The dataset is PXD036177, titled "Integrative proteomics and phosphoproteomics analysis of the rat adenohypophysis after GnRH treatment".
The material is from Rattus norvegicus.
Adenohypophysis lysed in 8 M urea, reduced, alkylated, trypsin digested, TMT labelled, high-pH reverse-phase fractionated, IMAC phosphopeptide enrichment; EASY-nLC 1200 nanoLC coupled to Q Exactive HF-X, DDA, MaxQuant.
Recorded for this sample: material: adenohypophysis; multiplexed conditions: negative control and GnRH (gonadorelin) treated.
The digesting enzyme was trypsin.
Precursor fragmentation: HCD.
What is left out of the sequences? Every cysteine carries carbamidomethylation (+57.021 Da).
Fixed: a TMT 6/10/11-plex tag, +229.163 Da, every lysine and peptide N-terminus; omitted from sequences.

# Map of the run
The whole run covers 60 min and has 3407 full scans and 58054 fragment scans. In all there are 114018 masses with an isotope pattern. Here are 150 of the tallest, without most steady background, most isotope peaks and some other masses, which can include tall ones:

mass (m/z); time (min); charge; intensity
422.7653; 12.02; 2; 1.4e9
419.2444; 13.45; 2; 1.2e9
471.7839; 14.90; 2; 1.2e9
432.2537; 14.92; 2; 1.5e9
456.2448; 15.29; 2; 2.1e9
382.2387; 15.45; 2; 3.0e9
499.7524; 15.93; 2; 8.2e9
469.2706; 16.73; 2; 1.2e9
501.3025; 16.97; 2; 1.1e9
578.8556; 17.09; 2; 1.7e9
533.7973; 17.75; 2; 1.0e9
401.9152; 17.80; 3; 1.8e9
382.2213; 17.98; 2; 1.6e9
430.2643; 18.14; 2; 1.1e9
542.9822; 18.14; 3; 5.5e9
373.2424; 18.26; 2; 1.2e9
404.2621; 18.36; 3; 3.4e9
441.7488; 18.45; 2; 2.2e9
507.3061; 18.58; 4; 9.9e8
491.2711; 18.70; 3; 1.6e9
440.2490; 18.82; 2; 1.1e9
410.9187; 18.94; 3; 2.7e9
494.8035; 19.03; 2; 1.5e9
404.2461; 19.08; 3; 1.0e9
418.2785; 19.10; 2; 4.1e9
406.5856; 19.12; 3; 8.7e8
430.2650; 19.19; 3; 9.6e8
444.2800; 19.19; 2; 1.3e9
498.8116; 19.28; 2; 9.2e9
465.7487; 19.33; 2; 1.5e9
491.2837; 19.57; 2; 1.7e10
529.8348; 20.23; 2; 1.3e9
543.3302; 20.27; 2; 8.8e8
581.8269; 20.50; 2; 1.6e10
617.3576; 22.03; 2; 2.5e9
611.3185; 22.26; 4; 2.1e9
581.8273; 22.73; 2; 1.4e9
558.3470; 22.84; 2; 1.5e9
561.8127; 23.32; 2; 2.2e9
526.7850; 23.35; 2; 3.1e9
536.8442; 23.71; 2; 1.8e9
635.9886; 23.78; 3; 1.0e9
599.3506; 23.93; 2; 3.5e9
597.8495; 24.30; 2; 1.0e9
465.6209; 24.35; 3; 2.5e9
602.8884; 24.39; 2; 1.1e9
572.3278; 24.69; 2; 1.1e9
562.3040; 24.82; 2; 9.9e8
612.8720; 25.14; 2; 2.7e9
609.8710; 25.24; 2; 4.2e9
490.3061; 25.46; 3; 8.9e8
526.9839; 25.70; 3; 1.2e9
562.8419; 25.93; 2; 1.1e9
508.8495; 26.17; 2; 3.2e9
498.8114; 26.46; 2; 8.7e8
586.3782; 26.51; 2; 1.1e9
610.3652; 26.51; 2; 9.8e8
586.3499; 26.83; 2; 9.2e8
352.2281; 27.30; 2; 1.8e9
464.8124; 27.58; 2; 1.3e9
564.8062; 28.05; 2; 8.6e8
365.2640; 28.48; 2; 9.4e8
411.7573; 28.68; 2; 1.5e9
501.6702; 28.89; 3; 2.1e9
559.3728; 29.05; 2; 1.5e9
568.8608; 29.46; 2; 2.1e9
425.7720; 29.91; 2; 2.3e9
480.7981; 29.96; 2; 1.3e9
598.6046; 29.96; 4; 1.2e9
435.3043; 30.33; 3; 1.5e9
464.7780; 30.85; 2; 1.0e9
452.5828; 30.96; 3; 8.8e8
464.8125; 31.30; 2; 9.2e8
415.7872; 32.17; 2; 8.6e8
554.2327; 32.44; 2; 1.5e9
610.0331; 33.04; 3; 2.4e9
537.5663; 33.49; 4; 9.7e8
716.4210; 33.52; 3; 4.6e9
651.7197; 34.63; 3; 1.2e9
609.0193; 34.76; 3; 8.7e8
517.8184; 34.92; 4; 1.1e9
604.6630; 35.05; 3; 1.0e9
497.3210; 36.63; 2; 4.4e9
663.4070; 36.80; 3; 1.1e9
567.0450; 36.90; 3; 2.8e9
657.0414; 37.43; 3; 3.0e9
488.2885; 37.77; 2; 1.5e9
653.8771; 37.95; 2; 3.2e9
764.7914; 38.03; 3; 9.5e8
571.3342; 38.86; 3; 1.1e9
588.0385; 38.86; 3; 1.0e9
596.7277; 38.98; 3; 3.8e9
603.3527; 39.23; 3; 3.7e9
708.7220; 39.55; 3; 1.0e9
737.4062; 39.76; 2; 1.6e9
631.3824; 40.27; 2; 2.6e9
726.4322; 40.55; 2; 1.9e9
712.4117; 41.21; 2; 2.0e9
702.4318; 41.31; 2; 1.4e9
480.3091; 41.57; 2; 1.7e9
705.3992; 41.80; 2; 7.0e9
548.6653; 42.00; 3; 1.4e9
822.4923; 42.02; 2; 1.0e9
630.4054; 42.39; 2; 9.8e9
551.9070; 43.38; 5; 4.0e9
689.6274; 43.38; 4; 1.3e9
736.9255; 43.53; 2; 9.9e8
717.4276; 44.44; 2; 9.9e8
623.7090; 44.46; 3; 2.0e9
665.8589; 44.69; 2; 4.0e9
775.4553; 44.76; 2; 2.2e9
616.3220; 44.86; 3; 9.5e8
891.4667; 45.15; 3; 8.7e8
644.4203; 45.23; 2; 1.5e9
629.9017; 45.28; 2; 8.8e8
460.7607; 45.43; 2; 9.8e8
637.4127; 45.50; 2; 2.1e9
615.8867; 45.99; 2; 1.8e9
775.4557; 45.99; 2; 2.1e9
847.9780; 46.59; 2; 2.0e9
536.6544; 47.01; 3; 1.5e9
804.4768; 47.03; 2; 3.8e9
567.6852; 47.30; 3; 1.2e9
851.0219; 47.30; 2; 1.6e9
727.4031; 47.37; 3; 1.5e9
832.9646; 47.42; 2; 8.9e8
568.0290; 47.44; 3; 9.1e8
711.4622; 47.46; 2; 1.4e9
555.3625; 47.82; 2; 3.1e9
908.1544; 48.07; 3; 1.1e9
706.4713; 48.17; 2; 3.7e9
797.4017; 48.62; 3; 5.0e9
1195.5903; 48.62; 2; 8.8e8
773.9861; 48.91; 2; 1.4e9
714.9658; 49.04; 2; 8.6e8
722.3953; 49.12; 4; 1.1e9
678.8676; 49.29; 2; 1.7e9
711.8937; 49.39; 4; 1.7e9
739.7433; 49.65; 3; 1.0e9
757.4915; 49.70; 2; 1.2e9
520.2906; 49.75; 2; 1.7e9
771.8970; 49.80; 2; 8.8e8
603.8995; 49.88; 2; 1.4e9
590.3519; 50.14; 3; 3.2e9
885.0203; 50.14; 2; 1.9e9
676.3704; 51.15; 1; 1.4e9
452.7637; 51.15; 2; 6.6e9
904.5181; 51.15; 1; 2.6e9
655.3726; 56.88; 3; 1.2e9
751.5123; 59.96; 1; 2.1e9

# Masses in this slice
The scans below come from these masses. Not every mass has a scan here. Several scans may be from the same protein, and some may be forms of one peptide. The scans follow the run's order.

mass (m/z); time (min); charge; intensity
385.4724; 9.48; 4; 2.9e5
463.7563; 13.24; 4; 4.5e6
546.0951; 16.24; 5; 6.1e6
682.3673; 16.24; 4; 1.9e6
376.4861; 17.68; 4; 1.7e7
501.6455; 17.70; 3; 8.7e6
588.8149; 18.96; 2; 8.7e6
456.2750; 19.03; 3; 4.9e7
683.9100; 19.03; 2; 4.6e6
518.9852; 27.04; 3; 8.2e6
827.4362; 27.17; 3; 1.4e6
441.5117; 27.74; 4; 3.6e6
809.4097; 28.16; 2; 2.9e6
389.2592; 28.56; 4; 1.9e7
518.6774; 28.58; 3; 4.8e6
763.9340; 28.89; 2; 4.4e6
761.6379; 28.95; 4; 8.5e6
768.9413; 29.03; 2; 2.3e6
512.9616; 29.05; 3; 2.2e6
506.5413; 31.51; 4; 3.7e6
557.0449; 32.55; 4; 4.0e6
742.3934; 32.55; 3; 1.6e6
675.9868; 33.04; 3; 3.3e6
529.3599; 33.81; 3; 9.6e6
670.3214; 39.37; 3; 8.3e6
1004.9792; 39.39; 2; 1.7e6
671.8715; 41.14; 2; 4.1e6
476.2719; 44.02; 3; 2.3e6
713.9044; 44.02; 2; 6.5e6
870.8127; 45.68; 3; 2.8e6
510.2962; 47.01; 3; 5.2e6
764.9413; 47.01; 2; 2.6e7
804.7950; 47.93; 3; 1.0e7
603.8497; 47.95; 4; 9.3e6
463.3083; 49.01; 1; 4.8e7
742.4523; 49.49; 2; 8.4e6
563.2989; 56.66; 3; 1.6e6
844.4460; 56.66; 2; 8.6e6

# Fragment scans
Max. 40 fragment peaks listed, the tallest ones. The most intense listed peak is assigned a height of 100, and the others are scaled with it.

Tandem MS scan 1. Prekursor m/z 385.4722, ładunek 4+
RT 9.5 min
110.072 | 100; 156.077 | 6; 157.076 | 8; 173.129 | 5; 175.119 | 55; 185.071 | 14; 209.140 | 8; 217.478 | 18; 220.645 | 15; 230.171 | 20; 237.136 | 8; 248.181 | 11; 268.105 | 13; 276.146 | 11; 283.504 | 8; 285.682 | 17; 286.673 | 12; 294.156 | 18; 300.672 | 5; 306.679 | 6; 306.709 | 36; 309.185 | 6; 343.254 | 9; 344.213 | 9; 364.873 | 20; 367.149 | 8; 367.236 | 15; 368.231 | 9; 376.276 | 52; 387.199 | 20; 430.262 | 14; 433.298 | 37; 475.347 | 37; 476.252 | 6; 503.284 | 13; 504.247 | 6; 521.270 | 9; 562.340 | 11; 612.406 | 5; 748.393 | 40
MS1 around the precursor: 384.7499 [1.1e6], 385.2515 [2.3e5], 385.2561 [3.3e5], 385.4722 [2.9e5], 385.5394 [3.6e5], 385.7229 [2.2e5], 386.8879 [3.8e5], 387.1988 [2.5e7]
Call: THGITHTGEK 0.45; none of these 0.55
Source protein: a variant or close relative of Zinc finger protein 37 (Zfp37, A0A8I6AAE9), if the peptide is right
Fragment assignments: {"110.07": "immonium H", "230.17": "cleaved tag", "376.28": "y1", "562.34": "y3"}

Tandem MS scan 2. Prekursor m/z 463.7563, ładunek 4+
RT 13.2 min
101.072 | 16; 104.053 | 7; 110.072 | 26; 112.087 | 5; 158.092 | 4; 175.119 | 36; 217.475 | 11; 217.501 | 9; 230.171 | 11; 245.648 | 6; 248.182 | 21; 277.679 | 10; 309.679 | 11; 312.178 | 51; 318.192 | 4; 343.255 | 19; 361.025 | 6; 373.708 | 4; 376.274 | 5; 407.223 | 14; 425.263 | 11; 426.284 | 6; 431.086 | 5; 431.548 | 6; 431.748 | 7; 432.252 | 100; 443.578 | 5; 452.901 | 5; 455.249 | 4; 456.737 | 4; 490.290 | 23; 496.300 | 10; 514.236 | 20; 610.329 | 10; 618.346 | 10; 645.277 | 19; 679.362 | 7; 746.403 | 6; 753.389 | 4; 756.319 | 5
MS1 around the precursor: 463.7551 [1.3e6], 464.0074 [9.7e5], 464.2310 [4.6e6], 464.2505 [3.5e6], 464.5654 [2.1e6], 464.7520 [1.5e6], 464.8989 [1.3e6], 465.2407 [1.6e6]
Call: MKMETNSFLHR 0.65; none of these 0.35
Source protein: Mitogen-activated protein kinase kinase kinase 5 (Map3k5, A0ABK0LIW4), if the peptide is right
Fragment assignments: {"104.05": "immonium M", "110.07": "immonium H", "112.09": "immonium R-NH3", "158.09": "y1-NH3", "175.12": "y1", "230.17": "cleaved tag", "312.18": "y2", "425.26": "y3", "618.35": "internal-KME", "746.40": "y10^2+"}

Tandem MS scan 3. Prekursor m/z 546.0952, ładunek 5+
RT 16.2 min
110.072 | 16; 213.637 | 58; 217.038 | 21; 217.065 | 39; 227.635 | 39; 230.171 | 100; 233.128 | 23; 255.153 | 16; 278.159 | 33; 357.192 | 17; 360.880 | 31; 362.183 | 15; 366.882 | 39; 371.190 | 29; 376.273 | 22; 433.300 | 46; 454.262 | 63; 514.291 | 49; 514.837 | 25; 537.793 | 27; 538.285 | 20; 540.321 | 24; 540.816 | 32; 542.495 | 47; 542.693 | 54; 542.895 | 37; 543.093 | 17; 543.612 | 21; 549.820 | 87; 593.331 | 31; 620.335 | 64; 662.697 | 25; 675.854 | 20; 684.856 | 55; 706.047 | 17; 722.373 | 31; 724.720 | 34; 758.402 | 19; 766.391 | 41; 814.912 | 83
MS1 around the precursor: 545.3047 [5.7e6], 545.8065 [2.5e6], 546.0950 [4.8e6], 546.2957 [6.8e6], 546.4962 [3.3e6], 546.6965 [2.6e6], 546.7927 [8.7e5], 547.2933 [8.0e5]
Call: SHTGEKPYECKECGK 0.99
Source protein: Zinc finger protein 37 (Zfp37, A0A8I6AAE9)
Fragment assignments: {"110.07": "immonium H", "227.64": "b2^2+", "230.17": "cleaved tag", "278.16": "b3^2+", "362.18": "b5-H2O^2+", "366.88": "b6^3+", "371.19": "b5^2+", "376.27": "y1", "433.30": "y2", "454.26": "b2", "540.32": "y5^2+", "540.82": "b6-H2O^2+", "542.50": "precursor-H2O^5+", "542.69": "precursor-NH3^5+", "542.90": "precursor-NH3^5+ isotope", "543.09": "precursor-NH3^5+ 2nd isotope", "543.61": "y9^3+", "549.82": "b6^2+", "593.33": "y3", "620.34": "y6^2+", "662.70": "y10^3+", "675.85": "y7-H2O^2+", "684.86": "y7^2+", "722.37": "y4", "724.72": "y12^3+", "758.40": "y13^3+", "766.39": "y8^2+", "814.91": "y9^2+"}

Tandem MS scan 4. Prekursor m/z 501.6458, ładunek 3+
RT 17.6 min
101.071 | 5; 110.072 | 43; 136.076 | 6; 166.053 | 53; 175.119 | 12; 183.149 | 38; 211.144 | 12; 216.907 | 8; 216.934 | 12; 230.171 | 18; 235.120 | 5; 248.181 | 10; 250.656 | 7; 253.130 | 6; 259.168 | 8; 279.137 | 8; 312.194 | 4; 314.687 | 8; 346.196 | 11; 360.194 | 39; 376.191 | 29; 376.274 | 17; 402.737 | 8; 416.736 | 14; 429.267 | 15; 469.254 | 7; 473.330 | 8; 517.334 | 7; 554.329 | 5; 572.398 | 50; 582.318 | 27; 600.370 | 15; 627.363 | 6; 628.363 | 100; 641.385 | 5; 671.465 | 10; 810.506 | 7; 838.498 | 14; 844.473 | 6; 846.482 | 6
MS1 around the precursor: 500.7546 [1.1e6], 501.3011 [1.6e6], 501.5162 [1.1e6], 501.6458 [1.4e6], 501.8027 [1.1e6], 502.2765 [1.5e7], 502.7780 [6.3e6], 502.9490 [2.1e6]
Call: SAGHHLVPVK 0.99
Source protein: Xaa-Pro aminopeptidase 1 (Xpnpep1, O54975)
Fragment assignments: {"110.07": "immonium H", "230.17": "cleaved tag", "360.19": "b5^2+", "376.27": "y1", "416.74": "b6^2+", "554.33": "a4", "572.40": "y3", "582.32": "b4", "671.47": "y4"}

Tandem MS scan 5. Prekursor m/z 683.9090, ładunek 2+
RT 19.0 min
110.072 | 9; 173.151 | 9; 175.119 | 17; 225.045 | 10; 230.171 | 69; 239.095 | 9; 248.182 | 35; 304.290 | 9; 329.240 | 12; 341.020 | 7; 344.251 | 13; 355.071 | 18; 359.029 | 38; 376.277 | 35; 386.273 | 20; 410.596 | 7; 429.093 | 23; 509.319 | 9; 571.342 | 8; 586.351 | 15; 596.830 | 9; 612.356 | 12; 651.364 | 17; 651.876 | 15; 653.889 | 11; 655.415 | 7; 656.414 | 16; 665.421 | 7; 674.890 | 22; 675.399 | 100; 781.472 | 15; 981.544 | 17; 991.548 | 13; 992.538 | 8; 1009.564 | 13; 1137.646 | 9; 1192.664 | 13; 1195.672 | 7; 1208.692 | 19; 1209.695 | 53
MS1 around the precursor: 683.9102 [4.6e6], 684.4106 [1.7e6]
Call: RAELYEK 0.85; none of these 0.15
Source protein: Tetratricopeptide repeat domain 1 (Ttc1, A0ABK0LFF9)
Fragment assignments: {"230.17": "cleaved tag", "376.28": "y1", "386.27": "b1", "586.35": "b3", "651.36": "y3-NH3", "674.89": "precursor-H2O^2+", "675.40": "precursor-NH3^2+", "781.47": "y4", "981.54": "y6", "991.55": "b6"}

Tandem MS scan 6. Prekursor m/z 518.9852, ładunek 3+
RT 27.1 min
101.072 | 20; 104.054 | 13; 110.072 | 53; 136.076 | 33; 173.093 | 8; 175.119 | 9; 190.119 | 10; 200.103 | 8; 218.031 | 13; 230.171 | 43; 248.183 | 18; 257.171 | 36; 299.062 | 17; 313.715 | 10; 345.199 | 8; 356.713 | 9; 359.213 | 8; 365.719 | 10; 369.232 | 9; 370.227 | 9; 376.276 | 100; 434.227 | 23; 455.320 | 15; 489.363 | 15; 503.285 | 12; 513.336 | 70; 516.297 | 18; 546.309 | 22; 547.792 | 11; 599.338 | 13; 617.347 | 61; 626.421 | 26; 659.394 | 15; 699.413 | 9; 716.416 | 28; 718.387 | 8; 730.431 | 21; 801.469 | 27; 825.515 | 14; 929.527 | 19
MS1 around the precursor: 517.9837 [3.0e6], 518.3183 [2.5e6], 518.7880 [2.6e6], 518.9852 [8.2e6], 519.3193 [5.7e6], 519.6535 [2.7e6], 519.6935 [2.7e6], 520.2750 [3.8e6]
Call: SAQTIAQLHK 0.99
Source protein: Transmembrane and coiled-coil domain family 2 (Tmcc2, D3ZE26)
Fragment assignments: {"101.07": "immonium Q", "110.07": "immonium H", "200.10": "internal-AQ", "230.17": "cleaved tag", "257.17": "y2^2+", "313.72": "y3^2+", "369.23": "y4-NH3^2+", "370.23": "b2-H2O", "376.28": "y1", "513.34": "y2", "516.30": "b3", "599.34": "b4-H2O", "617.35": "b4", "626.42": "y3", "730.43": "b5", "801.47": "b6", "825.52": "y5", "929.53": "b7"}

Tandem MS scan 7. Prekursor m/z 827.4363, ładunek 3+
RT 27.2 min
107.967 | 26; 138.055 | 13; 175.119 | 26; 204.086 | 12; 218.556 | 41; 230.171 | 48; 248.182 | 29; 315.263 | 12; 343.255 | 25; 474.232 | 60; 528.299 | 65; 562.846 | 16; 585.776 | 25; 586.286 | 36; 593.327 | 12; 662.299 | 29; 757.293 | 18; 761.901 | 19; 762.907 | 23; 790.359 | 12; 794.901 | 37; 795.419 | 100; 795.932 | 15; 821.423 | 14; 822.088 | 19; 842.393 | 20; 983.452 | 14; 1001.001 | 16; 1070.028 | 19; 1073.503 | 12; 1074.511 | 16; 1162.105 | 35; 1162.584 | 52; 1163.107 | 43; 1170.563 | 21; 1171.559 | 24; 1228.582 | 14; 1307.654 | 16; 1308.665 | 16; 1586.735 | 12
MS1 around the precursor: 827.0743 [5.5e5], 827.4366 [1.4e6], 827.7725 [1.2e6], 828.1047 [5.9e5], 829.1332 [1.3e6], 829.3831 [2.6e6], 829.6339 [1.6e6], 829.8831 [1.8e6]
Call: IHTGEKPFECTECGK 0.80; none of these 0.20
Source protein: Zinc finger protein 37 (Zfp37, A0A8I6AAE9), if the peptide is right
Fragment assignments: {"230.17": "cleaved tag", "315.26": "a1", "343.26": "b1", "562.85": "b6^2+", "593.33": "y3", "821.42": "precursor-H2O^3+", "983.45": "y6", "1001.00": "y13^2+"}

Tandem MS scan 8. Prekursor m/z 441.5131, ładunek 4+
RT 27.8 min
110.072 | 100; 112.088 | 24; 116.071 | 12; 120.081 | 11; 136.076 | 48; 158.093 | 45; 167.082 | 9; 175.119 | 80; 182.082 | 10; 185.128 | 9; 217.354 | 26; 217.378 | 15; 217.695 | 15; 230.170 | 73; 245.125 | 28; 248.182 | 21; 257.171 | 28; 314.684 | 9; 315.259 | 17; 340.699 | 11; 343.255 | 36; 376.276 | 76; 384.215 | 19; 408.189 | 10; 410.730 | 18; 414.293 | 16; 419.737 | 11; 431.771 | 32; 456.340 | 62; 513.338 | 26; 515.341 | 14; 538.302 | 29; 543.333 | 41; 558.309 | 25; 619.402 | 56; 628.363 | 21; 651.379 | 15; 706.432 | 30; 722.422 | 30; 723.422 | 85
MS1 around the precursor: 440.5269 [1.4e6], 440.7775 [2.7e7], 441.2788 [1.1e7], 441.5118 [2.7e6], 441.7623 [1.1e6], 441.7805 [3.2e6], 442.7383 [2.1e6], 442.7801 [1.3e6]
Call: ALEHSALAIN[+0.9840]HK 0.98
Source protein: CTP synthase 2 (Ctps2, Q5U2N0)
Fragment assignments: {"110.07": "immonium H", "230.17": "cleaved tag", "257.17": "y2^2+", "314.68": "y3^2+", "340.70": "b4^2+", "376.28": "y1", "384.22": "b5^2+", "410.73": "b6-H2O^2+", "414.29": "b2", "419.74": "b6^2+", "513.34": "y2", "515.34": "a3", "543.33": "b3", "628.36": "y3"}

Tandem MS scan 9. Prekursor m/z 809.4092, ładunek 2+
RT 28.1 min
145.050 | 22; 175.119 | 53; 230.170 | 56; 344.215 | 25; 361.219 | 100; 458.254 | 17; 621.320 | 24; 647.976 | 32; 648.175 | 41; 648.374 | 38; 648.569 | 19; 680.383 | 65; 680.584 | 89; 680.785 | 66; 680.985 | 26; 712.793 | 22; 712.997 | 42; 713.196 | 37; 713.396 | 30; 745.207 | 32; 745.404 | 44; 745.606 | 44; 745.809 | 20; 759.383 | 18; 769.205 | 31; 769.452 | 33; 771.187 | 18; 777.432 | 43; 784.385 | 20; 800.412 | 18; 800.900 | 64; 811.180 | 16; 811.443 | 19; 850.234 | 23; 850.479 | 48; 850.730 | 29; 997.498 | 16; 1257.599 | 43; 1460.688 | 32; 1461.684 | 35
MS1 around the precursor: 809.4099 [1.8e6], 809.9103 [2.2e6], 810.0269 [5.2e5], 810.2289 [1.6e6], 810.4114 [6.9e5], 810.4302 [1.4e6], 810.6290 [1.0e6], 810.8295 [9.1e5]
Call: NNYYGTSIDSVR 0.99
Source protein: MAGUK p55 subfamily member 7 (Mpp7, Q5U2Y3)
Fragment assignments: {"175.12": "y1", "230.17": "cleaved tag", "344.22": "b1", "361.22": "y3", "458.25": "b2", "621.32": "b3", "784.39": "b4", "800.90": "precursor-NH3^2+", "997.50": "y9", "1257.60": "b9"}

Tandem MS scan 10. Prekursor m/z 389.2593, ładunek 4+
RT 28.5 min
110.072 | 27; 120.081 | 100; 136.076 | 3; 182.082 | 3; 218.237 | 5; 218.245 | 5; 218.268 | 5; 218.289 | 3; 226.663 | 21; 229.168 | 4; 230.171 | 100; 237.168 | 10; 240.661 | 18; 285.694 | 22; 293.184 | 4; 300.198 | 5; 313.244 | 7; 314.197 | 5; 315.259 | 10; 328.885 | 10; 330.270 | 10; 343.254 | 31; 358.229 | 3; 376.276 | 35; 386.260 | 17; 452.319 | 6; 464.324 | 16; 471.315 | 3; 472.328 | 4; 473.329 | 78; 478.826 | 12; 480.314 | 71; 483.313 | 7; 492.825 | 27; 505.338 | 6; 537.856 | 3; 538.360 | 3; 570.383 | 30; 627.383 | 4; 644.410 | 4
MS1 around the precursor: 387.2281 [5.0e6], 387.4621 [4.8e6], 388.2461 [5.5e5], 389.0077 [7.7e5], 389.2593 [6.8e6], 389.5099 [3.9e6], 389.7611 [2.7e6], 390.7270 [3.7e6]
Call: IHFKPPK 0.99
Source protein: Protein MIX23 (Mix23, A0A8I5ZWL7)
Fragment assignments: {"110.07": "immonium H", "120.08": "immonium F", "230.17": "cleaved tag", "237.17": "y2^2+", "240.66": "b2^2+", "285.69": "y3^2+", "314.20": "b3^2+", "315.26": "a1", "328.89": "b4^3+", "343.25": "b1", "376.28": "y1", "452.32": "a2", "464.32": "y4^2+", "473.33": "y2", "480.31": "b2", "492.83": "b4^2+", "505.34": "internal-FK", "537.86": "y5^2+", "538.36": "y5^2+ isotope", "570.38": "y3", "627.38": "b3"}

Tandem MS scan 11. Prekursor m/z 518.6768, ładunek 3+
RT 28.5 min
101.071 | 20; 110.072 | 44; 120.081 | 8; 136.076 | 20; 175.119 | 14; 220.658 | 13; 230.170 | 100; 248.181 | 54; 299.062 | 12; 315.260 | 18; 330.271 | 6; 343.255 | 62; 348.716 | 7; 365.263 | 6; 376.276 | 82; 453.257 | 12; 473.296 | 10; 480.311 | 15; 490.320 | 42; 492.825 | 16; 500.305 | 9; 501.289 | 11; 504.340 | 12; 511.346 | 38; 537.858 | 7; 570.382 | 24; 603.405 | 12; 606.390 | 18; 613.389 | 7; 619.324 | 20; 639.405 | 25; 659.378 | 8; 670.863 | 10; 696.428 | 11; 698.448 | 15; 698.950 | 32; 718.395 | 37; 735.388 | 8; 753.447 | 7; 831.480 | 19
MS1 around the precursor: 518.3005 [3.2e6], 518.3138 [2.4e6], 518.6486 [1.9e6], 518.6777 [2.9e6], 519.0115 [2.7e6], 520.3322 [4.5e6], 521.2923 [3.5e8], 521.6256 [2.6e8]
The same neutral mass as scan 10, in a different charge state and at about the same time. The peaks in common include that scan's b1, b2, b4^2+, y1, y3 and y5^2+.
Call: IHFKPPK 0.90; LHLKNNK 0.05
Source protein: Protein MIX23 (Mix23, A0A8I5ZWL7)
Fragment assignments (best match): {"110.07": "immonium H", "120.08": "immonium F", "230.17": "cleaved tag", "315.26": "a1", "343.26": "b1", "376.28": "y1", "480.31": "b2", "492.83": "b4^2+", "537.86": "y5^2+", "570.38": "y3", "606.39": "y6^2+"}

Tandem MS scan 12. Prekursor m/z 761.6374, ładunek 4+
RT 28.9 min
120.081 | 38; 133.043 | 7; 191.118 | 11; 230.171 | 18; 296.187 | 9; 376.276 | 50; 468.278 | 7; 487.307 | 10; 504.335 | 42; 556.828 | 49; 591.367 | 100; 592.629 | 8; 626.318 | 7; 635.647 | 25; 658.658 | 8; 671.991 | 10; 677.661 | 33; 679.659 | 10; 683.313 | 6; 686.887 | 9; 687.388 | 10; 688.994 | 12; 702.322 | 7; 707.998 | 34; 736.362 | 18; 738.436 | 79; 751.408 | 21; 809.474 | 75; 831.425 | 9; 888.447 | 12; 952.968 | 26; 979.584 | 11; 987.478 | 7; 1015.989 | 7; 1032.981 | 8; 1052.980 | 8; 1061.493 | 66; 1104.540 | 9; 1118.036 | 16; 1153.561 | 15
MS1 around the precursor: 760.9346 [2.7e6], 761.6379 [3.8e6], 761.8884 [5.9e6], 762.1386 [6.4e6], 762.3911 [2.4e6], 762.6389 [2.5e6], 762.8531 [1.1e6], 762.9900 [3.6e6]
Call: THTGEKPYECNECGIAFSQK 0.99
Source protein: Zinc finger protein 37 (Zfp37, A0A8I6AAE9)
Fragment assignments: {"120.08": "immonium F", "133.04": "immonium C(cam)", "230.17": "cleaved tag", "296.19": "y3^2+", "376.28": "y1", "468.28": "b2", "487.31": "y2-NH3", "504.34": "y2", "556.83": "b6^2+", "591.37": "y3", "592.63": "b11^3+", "626.32": "y9-NH3^2+", "635.65": "b12^3+", "686.89": "b8^2+", "687.39": "b8^2+ isotope", "688.99": "b13^3+", "708.00": "b14^3+", "738.44": "y4", "751.41": "b9^2+", "809.47": "y5", "831.43": "b10^2+", "888.45": "b11^2+", "952.97": "b12^2+", "979.58": "y7", "1032.98": "b13^2+", "1052.98": "b14-NH3^2+", "1061.49": "b14^2+", "1118.04": "b15^2+", "1153.56": "b16^2+"}

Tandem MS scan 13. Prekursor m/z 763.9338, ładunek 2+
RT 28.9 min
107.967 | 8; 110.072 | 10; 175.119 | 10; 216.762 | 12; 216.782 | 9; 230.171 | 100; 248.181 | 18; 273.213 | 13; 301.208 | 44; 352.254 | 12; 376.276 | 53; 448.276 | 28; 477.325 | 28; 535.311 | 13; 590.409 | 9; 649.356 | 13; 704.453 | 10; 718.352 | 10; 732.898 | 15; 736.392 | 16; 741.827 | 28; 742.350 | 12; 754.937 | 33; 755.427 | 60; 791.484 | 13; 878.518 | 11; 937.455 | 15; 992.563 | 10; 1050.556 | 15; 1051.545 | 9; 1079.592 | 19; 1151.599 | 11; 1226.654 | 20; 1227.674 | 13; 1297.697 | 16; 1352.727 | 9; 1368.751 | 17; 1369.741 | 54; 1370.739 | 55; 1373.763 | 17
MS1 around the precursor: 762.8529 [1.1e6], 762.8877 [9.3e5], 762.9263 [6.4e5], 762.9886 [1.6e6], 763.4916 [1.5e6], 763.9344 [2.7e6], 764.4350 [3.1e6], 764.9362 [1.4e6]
Call: AFSNSSNLTK 0.99
Source protein: a variant or close relative of Zinc finger protein 37 (Zfp37, A0A8I6AAE9)
Fragment assignments: {"230.17": "cleaved tag", "273.21": "a1", "301.21": "b1", "376.28": "y1", "448.28": "b2", "477.33": "y2", "535.31": "b3", "590.41": "y3", "649.36": "b4", "704.45": "y4", "736.39": "b5", "754.94": "precursor-H2O^2+", "755.43": "precursor-NH3^2+", "791.48": "y5", "878.52": "y6", "937.46": "b7", "992.56": "y7", "1050.56": "b8", "1079.59": "y8", "1151.60": "b9", "1226.65": "y9"}

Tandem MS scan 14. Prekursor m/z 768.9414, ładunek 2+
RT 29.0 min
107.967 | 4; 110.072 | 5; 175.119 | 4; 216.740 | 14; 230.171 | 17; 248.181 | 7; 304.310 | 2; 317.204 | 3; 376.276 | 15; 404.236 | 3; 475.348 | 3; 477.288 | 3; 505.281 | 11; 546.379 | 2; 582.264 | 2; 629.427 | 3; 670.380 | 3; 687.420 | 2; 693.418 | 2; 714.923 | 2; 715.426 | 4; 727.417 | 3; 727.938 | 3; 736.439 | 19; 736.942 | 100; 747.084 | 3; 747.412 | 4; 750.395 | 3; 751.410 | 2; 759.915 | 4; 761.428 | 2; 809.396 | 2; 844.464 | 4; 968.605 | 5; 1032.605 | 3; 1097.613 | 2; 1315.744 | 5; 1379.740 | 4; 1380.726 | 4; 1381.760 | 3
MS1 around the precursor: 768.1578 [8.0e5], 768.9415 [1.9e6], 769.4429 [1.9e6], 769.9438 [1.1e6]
Call: SSTPIEM[+15.9949]AVK 0.99
Source protein: CTP synthase 2 (Ctps2, Q5U2N0)
Fragment assignments: {"230.17": "cleaved tag", "317.20": "b1", "376.28": "y1", "404.24": "b2", "475.35": "y2", "477.29": "a3", "505.28": "b3", "546.38": "y3", "693.42": "y4", "715.43": "b5", "736.94": "precursor-CH4SO^2+", "844.46": "b6", "968.61": "y7-CH4SO", "1032.61": "y7", "1097.61": "b9-CH4SO"}

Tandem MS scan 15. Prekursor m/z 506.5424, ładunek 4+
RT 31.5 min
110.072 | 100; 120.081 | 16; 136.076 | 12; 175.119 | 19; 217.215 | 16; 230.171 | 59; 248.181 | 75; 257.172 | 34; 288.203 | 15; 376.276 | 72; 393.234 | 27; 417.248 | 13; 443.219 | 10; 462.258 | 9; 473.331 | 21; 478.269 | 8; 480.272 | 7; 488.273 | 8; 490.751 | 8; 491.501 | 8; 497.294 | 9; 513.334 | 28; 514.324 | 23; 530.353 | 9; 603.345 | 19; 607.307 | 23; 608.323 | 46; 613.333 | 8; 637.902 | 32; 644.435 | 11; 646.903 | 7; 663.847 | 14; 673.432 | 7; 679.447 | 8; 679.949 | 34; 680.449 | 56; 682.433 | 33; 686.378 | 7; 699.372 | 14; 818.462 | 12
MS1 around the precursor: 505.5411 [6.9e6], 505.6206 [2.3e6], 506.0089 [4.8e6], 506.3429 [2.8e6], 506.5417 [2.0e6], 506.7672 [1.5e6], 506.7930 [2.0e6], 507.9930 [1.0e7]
Call: YSQPLHEEIALHK 0.99
Source protein: Mitogen-activated protein kinase kinase kinase 5 (Map3k5, A0ABK0LIW4)
Fragment assignments: {"110.07": "immonium H", "136.08": "immonium Y", "230.17": "cleaved tag", "257.17": "y2^2+", "376.28": "y1", "393.23": "b1", "462.26": "b2-H2O", "478.27": "b6^2+", "480.27": "b2", "513.33": "y2", "603.35": "y8^2+", "607.31": "b8^2+", "608.32": "b3", "663.85": "b9^2+", "679.45": "y4-H2O", "699.37": "b10^2+", "818.46": "b5"}

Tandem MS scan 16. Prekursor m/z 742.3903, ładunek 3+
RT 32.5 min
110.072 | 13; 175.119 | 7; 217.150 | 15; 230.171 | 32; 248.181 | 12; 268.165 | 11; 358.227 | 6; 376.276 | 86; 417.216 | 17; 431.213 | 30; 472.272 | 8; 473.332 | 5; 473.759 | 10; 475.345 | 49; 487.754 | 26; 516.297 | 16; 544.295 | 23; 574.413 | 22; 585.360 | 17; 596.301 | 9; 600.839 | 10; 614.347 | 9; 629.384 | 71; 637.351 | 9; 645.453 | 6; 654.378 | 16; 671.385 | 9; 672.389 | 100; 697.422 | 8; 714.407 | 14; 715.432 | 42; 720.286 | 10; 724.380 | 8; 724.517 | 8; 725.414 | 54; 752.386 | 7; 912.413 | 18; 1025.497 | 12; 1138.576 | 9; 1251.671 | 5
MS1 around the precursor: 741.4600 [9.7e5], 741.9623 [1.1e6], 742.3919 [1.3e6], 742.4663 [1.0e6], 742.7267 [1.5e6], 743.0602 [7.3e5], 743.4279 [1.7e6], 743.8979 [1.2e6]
Call: NHDQHLLLLCDTCK 0.99
Source protein: PHD finger protein 14 (Phf14, A0A0G2K7P2)
Fragment assignments: {"110.07": "immonium H", "230.17": "cleaved tag", "376.28": "y1", "431.21": "b5^2+", "487.75": "b6^2+", "544.30": "b7^2+", "596.30": "b3", "600.84": "b8^2+", "637.35": "y3", "752.39": "y4", "912.41": "y5", "1025.50": "y6", "1138.58": "y7", "1251.67": "y8"}

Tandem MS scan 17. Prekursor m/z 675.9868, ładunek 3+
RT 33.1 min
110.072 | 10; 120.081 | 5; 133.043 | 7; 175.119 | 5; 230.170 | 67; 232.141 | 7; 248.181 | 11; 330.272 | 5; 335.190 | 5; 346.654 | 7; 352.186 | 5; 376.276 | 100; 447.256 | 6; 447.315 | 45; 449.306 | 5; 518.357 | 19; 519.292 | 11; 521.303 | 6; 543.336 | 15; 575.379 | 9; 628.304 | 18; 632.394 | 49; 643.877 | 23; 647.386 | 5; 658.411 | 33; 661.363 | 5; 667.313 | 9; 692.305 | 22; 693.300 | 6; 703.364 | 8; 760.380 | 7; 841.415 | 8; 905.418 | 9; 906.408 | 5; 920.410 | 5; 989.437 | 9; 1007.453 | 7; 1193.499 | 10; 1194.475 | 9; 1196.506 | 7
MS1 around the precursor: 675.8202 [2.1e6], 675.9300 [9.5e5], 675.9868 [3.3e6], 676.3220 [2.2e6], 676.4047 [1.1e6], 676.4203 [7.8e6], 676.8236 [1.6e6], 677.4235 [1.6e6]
Call: EALCGCSINVPTM[+15.9949]DGR isolated at M+1 0.90; EALCGCSINVP[+15.9949]TMDGR isolated at M+1 0.10
Source protein: DnaJ (Hsp40) homolog, subfamily B, member 4 (Dnajb4, A0A9K3Y755)
Fragment assignments (best match): {"133.04": "immonium C(cam)", "175.12": "y1", "230.17": "cleaved tag", "232.14": "y2", "346.65": "y6^2+", "543.34": "b3", "628.30": "y6-CH4SO", "692.31": "y6", "703.36": "b4", "841.42": "y8-CH4SO", "905.42": "y8", "989.44": "b7-H2O", "1007.45": "b7"}

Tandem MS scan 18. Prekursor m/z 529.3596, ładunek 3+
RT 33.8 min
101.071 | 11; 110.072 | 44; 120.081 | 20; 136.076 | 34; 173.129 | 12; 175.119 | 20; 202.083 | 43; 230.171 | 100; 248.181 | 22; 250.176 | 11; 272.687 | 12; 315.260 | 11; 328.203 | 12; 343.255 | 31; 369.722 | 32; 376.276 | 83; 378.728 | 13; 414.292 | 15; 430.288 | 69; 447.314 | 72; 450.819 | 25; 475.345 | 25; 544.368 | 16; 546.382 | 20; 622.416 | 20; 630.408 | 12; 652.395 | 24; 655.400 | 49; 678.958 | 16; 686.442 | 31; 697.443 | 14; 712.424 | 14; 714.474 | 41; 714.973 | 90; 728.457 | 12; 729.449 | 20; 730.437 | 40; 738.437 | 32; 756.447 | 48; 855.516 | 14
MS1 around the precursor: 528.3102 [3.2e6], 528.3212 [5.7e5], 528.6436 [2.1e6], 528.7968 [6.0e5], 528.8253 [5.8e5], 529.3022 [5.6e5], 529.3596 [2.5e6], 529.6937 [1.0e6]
Call: LLSKPNVK 0.98
Source protein: MAGUK p55 subfamily member 7 (Mpp7, Q5U2Y3)
Fragment assignments: {"230.17": "cleaved tag", "315.26": "a1", "343.26": "b1", "376.28": "y1", "450.82": "b4^2+", "475.35": "y2", "622.42": "y7^2+", "686.44": "y4"}

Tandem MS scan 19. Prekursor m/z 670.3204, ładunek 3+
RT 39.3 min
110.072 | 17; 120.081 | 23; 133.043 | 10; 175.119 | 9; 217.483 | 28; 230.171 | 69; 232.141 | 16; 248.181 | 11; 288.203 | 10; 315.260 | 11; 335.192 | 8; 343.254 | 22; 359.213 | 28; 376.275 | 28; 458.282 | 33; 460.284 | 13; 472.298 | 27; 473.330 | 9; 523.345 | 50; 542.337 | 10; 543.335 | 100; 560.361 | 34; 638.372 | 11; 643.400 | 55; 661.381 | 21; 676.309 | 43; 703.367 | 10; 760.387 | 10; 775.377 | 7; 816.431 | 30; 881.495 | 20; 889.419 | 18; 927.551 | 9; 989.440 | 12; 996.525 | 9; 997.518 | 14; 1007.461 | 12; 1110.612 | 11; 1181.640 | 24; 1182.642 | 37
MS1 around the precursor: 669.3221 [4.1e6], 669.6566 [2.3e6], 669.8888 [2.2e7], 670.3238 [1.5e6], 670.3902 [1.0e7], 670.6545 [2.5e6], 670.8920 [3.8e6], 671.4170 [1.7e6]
Call: EALCGCSINVPTMDGR 0.98
Source protein: DnaJ (Hsp40) homolog, subfamily B, member 4 (Dnajb4, A0A9K3Y755)
Fragment assignments: {"133.04": "immonium C(cam)", "175.12": "y1", "230.17": "cleaved tag", "232.14": "y2", "359.21": "b1", "543.34": "b3", "676.31": "y6", "703.37": "b4", "760.39": "b5", "775.38": "y7", "889.42": "y8", "989.44": "b7-H2O"}
Another precursor seems to contribute: LDGSVDFK/2 at m/z 669.89, with y1 376.28, b2 458.28, y2 523.35, y3 638.37, b6 816.43, y6 881.50, y7 996.53

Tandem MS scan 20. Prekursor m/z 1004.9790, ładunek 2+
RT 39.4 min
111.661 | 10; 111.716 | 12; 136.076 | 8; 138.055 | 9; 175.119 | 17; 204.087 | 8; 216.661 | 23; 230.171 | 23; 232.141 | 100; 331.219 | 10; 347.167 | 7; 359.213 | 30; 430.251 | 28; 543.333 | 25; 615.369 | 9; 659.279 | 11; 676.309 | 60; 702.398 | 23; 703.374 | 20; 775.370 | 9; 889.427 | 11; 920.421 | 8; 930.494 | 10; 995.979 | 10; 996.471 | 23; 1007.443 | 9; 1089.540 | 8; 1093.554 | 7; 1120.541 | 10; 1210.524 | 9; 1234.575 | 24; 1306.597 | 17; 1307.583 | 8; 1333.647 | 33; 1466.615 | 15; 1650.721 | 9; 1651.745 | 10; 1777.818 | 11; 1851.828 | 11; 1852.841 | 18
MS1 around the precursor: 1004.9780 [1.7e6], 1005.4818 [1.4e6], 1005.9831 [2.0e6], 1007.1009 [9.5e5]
Same neutral mass as scan 19, at another charge and at about the same time. The peaks in common include that scan's b1, b3, b4, y1, y2, y6, y7 and y8.
Call: EALCGCSINVPTMDGR 0.99
Source protein: DnaJ (Hsp40) homolog, subfamily B, member 4 (Dnajb4, A0A9K3Y755)
Fragment assignments: {"175.12": "y1", "230.17": "cleaved tag", "232.14": "y2", "331.22": "a1", "347.17": "y3", "359.21": "b1", "430.25": "b2", "543.33": "b3", "659.28": "y6-NH3", "676.31": "y6", "703.37": "b4", "775.37": "y7", "889.43": "y8", "920.42": "b6", "995.98": "precursor-H2O^2+", "996.47": "precursor-NH3^2+", "1007.44": "b7", "1089.54": "y10", "1120.54": "b8", "1234.58": "b9", "1306.60": "y12", "1333.65": "b10", "1466.62": "y13", "1650.72": "y15", "1777.82": "b14"}

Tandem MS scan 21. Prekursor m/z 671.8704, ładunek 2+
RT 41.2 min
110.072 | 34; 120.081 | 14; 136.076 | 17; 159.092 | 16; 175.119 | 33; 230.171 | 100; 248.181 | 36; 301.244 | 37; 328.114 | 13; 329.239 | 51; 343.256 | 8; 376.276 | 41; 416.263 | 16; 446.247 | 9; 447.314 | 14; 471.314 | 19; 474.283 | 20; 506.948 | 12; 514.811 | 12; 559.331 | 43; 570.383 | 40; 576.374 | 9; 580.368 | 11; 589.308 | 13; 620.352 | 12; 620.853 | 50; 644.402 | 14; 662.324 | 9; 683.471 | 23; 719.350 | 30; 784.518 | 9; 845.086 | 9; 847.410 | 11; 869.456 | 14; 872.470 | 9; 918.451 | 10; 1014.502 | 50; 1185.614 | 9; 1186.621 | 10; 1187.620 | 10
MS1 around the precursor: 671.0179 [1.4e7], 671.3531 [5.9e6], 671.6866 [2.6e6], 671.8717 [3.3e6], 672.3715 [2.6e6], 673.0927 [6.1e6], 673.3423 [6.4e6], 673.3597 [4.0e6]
Call: VPAAADDIWR 0.90
Source protein: Testis-specific Y-encoded-like protein 5 (Tspyl5, D3ZLU5)
Fragment assignments: {"159.09": "immonium W", "175.12": "y1", "230.17": "cleaved tag", "301.24": "a1", "329.24": "b1", "474.28": "y3", "589.31": "y4", "869.46": "b7", "1014.50": "y9"}

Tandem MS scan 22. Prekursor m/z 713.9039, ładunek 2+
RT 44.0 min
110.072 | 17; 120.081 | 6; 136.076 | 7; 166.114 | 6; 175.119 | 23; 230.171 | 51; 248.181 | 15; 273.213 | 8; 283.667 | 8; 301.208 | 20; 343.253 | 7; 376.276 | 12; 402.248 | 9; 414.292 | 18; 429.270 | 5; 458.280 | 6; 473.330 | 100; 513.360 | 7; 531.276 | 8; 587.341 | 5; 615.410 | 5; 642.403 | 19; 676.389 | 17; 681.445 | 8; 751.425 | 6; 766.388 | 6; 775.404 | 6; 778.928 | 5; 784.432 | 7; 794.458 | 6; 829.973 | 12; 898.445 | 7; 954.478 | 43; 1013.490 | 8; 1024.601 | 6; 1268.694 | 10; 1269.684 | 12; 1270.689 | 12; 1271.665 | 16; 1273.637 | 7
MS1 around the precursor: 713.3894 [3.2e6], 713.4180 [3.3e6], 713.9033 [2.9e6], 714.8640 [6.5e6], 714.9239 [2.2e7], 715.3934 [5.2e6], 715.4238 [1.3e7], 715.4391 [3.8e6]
Call: ALFDYDPK 0.99
Source protein: MAGUK p55 subfamily member 7 (Mpp7, Q5U2Y3)
Fragment assignments: {"120.08": "immonium F", "136.08": "immonium Y", "230.17": "cleaved tag", "273.21": "a1", "301.21": "b1", "376.28": "y1", "414.29": "b2", "473.33": "y2", "676.39": "b4", "751.43": "y4", "954.48": "b6"}

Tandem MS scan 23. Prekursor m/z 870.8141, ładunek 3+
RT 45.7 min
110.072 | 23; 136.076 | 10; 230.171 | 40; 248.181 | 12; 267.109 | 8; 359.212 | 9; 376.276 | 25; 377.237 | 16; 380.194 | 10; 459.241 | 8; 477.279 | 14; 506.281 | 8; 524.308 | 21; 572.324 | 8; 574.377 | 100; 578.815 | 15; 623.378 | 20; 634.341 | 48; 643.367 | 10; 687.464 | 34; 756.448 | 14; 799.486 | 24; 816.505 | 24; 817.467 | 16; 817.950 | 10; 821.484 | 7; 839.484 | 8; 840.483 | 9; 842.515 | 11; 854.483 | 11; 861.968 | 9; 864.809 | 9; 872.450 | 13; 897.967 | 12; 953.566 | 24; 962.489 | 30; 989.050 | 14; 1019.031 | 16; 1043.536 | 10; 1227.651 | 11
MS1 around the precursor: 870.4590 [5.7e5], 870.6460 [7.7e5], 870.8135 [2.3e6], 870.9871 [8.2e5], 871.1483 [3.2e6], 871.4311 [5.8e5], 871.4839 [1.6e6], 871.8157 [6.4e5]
Call: EFQPPSQIAESTIHEIPTK 0.99
Source protein: Centrosomal protein 170 (Cep170, A0A0G2K315)
Fragment assignments: {"110.07": "immonium H", "230.17": "cleaved tag", "267.11": "internal-HE", "359.21": "b1", "376.28": "y1", "380.19": "internal-IHE", "477.28": "y6^2+", "506.28": "b2", "574.38": "y3", "634.34": "b3", "687.46": "y4", "799.49": "y5-NH3", "816.51": "y5", "839.48": "y13-H2O^2+", "864.81": "precursor-H2O^3+", "897.97": "b14^2+", "953.57": "y6", "962.49": "b15^2+", "989.05": "y16^2+", "1019.03": "b16^2+", "1043.54": "b7", "1227.65": "b9"}

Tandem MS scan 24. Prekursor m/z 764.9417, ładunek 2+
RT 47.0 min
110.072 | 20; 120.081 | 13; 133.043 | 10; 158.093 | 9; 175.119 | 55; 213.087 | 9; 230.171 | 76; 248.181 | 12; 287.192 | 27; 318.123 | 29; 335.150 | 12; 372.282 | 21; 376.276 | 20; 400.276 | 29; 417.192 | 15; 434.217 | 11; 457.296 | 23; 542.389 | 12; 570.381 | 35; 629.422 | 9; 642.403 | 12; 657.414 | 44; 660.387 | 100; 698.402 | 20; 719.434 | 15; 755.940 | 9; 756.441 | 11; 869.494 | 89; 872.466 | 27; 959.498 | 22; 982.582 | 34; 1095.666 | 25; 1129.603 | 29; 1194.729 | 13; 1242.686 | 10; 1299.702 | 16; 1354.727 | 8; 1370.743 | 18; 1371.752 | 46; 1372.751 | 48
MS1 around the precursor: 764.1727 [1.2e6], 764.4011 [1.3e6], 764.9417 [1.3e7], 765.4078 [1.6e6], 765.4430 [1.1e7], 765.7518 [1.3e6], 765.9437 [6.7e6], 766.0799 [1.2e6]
Call: GLGLSPDLIVCR 0.99
Source protein: CTP synthase 2 (Ctps2, Q5U2N0)
Fragment assignments: {"133.04": "immonium C(cam)", "158.09": "y1-NH3", "175.12": "y1", "213.09": "internal-PD", "230.17": "cleaved tag", "287.19": "b1", "318.12": "y2-NH3", "335.15": "y2", "372.28": "a2", "400.28": "b2", "417.19": "y3-NH3", "434.22": "y3", "457.30": "b3", "542.39": "a4", "570.38": "b4", "629.42": "a5", "657.41": "b5", "660.39": "y5", "755.94": "precursor-H2O^2+", "756.44": "precursor-H2O^2+ isotope", "869.49": "b7", "872.47": "y7", "959.50": "y8", "982.58": "b8", "1095.67": "b9", "1129.60": "y10", "1194.73": "b10", "1242.69": "y11"}

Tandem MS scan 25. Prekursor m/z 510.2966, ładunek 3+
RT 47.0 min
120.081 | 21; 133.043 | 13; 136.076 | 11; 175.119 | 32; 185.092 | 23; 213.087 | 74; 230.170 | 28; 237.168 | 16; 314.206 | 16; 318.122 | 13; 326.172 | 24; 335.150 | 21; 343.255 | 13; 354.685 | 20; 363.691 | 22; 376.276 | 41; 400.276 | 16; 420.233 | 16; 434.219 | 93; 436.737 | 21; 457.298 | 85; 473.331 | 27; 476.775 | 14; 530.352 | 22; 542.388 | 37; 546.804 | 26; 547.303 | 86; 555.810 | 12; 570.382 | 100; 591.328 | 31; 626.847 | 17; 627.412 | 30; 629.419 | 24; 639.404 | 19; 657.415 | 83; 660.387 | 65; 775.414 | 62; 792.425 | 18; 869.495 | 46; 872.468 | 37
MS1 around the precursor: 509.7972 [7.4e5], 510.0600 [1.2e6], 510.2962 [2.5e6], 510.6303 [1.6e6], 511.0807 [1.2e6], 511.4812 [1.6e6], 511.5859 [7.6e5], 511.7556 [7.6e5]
Same neutral mass as scan 24, at another charge and at about the same time. Shared peaks include scan 24's b4, b5, b7, y1, y2, y3, y5 and y7.
Call: GLGLSPDLIVCR 0.99
Source protein: CTP synthase 2 (Ctps2, Q5U2N0)
Fragment assignments: {"133.04": "immonium C(cam)", "175.12": "y1", "185.09": "internal-SP", "213.09": "internal-PD", "230.17": "cleaved tag", "318.12": "y2-NH3", "326.17": "internal-PDL", "335.15": "y2", "400.28": "b2", "434.22": "y3", "436.74": "y7^2+", "457.30": "b3", "542.39": "a4", "547.30": "y4", "570.38": "b4", "629.42": "a5", "639.40": "b5-H2O", "657.42": "b5", "660.39": "y5", "775.41": "y6", "869.50": "b7", "872.47": "y7"}

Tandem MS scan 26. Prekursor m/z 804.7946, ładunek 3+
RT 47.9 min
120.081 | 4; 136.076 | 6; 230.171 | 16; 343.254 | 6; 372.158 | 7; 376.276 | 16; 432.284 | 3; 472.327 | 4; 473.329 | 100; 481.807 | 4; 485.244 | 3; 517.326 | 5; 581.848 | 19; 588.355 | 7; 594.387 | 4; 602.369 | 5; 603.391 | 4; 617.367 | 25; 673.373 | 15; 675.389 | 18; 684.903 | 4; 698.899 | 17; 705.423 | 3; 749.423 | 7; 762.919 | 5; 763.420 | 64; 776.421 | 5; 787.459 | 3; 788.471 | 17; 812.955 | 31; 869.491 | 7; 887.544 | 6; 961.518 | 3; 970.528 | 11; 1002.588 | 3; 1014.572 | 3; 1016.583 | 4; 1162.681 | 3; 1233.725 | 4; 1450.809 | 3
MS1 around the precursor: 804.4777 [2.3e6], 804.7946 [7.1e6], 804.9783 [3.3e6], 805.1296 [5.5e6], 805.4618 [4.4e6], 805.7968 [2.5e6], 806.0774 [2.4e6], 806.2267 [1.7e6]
Call: FKEVAEAYEVLSDPK 0.99
Source protein: DnaJ (Hsp40) homolog, subfamily B, member 4 (Dnajb4, A0A9K3Y755)
Fragment assignments: {"120.08": "immonium F", "136.08": "immonium Y", "230.17": "cleaved tag", "376.28": "y1", "473.33": "y2", "481.81": "b4^2+", "517.33": "b5^2+", "581.85": "b6^2+", "588.36": "y3", "617.37": "b7^2+", "675.39": "y4", "698.90": "b8^2+", "763.42": "b9^2+", "788.47": "y5", "812.96": "b10^2+", "869.49": "b11^2+", "887.54": "y6", "961.52": "b13-H2O^2+", "970.53": "b13^2+", "1016.58": "y7", "1162.68": "b6", "1233.73": "b7"}

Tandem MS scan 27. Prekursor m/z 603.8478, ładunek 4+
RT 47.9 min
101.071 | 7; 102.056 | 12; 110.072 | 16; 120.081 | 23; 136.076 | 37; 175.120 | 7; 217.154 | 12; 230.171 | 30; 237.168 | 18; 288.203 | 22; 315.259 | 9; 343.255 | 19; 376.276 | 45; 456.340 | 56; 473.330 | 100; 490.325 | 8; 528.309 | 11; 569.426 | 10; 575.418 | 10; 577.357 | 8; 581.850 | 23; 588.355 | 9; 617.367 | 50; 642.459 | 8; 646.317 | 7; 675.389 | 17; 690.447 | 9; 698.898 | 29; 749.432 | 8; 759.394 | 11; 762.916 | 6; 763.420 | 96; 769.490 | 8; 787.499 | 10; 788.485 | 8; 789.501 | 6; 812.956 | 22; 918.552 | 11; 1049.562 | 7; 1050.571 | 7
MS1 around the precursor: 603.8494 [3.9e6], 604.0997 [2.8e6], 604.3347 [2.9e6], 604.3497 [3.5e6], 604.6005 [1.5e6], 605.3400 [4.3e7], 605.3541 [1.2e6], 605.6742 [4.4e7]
Same neutral mass as scan 26, in a different charge state and at about the same time. Recurring here: that scan's b7^2+, b8^2+, b9^2+, b10^2+, y1, y2, y3 and y4.
Call: FKEVAEAYEVLSDPK 0.99
Source protein: DnaJ (Hsp40) homolog, subfamily B, member 4 (Dnajb4, A0A9K3Y755)
Fragment assignments: {"102.06": "immonium E", "120.08": "immonium F", "136.08": "immonium Y", "230.17": "cleaved tag", "237.17": "y2^2+", "376.28": "y1", "473.33": "y2", "581.85": "b6^2+", "588.36": "y3", "617.37": "b7^2+", "675.39": "y4", "698.90": "b8^2+", "763.42": "b9^2+", "812.96": "b10^2+"}

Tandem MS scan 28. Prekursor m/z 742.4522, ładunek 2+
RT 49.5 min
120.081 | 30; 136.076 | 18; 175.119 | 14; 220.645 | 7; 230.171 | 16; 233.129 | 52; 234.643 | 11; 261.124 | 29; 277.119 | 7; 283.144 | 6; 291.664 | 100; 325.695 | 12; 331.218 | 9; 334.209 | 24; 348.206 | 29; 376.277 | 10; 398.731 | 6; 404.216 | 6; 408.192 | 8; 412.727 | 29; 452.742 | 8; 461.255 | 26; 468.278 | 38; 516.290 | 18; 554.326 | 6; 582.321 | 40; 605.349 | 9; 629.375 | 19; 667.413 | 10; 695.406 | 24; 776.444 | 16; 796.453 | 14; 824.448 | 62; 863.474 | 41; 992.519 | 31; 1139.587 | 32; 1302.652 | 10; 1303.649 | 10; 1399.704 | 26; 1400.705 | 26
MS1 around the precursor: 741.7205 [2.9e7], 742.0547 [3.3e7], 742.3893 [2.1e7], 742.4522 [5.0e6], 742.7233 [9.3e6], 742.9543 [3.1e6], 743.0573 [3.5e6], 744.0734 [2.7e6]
Call: FLDINLYK 0.90
Source protein: CTP synthase 2 (Ctps2, Q5U2N0)
Fragment assignments: {"120.08": "immonium F", "136.08": "immonium Y", "230.17": "cleaved tag", "376.28": "y1", "554.33": "y7^2+", "605.35": "b3"}
Another precursor seems to contribute: THNLEPYFESFINNLR/3 at m/z 741.72, with y1 175.12, b2 468.28, y4 516.29, b3 582.32, y5 629.38, b4 695.41, y6 776.44, b5 824.45, y7 863.47, y8 992.52, y9 1139.59, y10 1302.65, y11 1399.70

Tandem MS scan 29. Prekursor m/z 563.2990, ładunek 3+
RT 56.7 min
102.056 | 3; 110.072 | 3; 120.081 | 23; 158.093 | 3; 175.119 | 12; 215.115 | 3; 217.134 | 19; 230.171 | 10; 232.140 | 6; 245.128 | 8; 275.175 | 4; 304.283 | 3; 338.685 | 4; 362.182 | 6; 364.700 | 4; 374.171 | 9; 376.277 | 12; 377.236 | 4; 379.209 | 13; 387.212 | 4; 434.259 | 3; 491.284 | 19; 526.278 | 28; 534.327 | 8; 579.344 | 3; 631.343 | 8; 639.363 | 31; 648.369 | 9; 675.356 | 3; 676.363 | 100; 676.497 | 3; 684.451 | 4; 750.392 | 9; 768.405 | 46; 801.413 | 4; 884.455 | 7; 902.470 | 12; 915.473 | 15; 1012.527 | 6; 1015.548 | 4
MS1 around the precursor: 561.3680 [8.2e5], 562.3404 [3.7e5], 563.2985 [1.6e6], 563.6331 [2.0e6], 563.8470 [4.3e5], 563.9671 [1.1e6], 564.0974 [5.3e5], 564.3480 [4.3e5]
Call: FGGANPFEIFFGR 0.99
Source protein: DnaJ (Hsp40) homolog, subfamily B, member 4 (Dnajb4, A0A9K3Y755)
Fragment assignments: {"102.06": "immonium E", "120.08": "immonium F", "158.09": "y1-NH3", "175.12": "y1", "215.12": "y2-NH3", "217.13": "internal-PF-CO", "230.17": "cleaved tag", "232.14": "y2", "245.13": "internal-PF", "362.18": "y3-NH3", "374.17": "internal-PFE", "377.24": "b1", "379.21": "y3", "434.26": "b2", "491.28": "b3", "526.28": "y4", "639.36": "y5", "648.37": "a5", "676.36": "b5", "750.39": "y6-H2O", "768.41": "y6", "902.47": "b7-H2O", "915.47": "y7", "1012.53": "y8"}

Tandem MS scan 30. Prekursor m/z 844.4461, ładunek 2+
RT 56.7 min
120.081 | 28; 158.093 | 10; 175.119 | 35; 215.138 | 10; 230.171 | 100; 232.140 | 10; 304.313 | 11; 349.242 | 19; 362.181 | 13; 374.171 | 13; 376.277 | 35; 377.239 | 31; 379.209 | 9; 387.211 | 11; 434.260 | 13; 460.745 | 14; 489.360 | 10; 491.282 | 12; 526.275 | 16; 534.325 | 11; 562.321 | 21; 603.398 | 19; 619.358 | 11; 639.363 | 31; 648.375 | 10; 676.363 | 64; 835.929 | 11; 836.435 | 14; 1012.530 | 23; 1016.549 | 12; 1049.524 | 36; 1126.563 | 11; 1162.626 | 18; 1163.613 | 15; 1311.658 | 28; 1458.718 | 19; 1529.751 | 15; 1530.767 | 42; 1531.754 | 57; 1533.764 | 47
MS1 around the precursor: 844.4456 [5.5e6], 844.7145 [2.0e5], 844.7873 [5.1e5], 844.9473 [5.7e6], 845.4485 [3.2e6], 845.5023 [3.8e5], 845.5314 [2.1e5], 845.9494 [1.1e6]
Same neutral mass as scan 29, at another charge and at about the same time. Shared peaks include that scan's b3, b5, y1, y2, y3, y4, y5 and y8.
Call: FGGANPFEIFFGR 0.99
Source protein: DnaJ (Hsp40) homolog, subfamily B, member 4 (Dnajb4, A0A9K3Y755)
Fragment assignments: {"120.08": "immonium F", "158.09": "y1-NH3", "175.12": "y1", "230.17": "cleaved tag", "232.14": "y2", "349.24": "a1", "362.18": "y3-NH3", "374.17": "internal-PFE", "377.24": "b1", "379.21": "y3", "434.26": "b2", "491.28": "b3", "526.28": "y4", "534.33": "a4", "562.32": "b4", "639.36": "y5", "676.36": "b5", "835.93": "precursor-NH3^2+", "836.44": "precursor-NH3^2+ isotope", "1012.53": "y8", "1049.52": "b8", "1126.56": "y9", "1311.66": "y12"}

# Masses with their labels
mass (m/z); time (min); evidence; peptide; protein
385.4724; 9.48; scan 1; THGITHTGEK (only a guess); a variant or close relative of Zfp37, if the peptide is right
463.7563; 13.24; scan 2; MKMETNSFLHR (uncertain); Map3k5, if the peptide is right
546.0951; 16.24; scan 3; SHTGEKPYECKECGK; Zfp37
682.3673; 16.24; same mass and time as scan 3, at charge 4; SHTGEKPYECKECGK; Zfp37
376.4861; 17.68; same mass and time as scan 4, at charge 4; SAGHHLVPVK; Xpnpep1
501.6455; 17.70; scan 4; SAGHHLVPVK; Xpnpep1
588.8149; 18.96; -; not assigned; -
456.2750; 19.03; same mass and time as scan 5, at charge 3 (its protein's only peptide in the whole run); RAELYEK; Ttc1 (rests on one peptide)
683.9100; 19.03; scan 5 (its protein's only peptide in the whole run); RAELYEK; Ttc1 (rests on one peptide)
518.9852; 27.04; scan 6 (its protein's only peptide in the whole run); SAQTIAQLHK; Tmcc2 (rests on one peptide)
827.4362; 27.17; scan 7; IHTGEKPFECTECGK (uncertain); Zfp37, if the peptide is right
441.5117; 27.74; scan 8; ALEHSALAIN[+0.9840]HK; Ctps2
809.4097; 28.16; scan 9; NNYYGTSIDSVR; Mpp7
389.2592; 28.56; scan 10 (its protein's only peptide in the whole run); IHFKPPK; Mix23 (rests on one peptide)
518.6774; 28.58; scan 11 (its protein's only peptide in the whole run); IHFKPPK; Mix23 (rests on one peptide)
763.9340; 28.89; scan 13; AFSNSSNLTK; a variant or close relative of Zfp37
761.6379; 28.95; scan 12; THTGEKPYECNECGIAFSQK; Zfp37
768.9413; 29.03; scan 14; SSTPIEM[+15.9949]AVK; Ctps2
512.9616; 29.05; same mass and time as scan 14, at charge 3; SSTPIEM[+15.9949]AVK; Ctps2
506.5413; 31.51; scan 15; YSQPLHEEIALHK; Map3k5
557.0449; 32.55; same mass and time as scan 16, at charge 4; NHDQHLLLLCDTCK; Phf14
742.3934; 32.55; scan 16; NHDQHLLLLCDTCK; Phf14
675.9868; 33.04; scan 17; EALCGCSINVPTM[+15.9949]DGR isolated at M+1 (site uncertain); Dnajb4
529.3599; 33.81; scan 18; LLSKPNVK; Mpp7
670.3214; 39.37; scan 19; EALCGCSINVPTMDGR; Dnajb4
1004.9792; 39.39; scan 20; EALCGCSINVPTMDGR; Dnajb4
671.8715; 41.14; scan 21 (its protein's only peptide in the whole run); VPAAADDIWR; Tspyl5 (rests on one peptide)
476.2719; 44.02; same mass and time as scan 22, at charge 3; ALFDYDPK; Mpp7
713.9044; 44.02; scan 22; ALFDYDPK; Mpp7
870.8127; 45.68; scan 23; EFQPPSQIAESTIHEIPTK; Cep170
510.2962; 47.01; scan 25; GLGLSPDLIVCR; Ctps2
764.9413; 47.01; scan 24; GLGLSPDLIVCR; Ctps2
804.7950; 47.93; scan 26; FKEVAEAYEVLSDPK; Dnajb4
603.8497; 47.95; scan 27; FKEVAEAYEVLSDPK; Dnajb4
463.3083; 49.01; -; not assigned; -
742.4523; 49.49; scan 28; FLDINLYK; Ctps2
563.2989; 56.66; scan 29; FGGANPFEIFFGR; Dnajb4
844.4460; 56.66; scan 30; FGGANPFEIFFGR; Dnajb4

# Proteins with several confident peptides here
- Scans 3, 12 and 13: 3 peptides of Zinc finger protein 37 (Zfp37, A0A8I6AAE9) or of its close relatives. Scans 1 and 7 may belong here too.
- Scans 8, 14, 24, 25 and 28: 4 peptides of CTP synthase 2 (Ctps2, Q5U2N0). These scans cover residues 77-84, 206-227 and 320-331 of its 586 residues.
- Scans 9, 18 and 22: 3 peptides of MAGUK p55 subfamily member 7 (Mpp7, Q5U2Y3). These scans cover residues 98-105, 235-242 and 442-453 of its 576 residues.
- Scans 17, 19, 20, 26, 27, 29 and 30: 3 peptides of DnaJ (Hsp40) homolog, subfamily B, member 4 (Dnajb4, A0A9K3Y755). These scans cover residues 45-59, 102-114 and 260-275 of its 337 residues.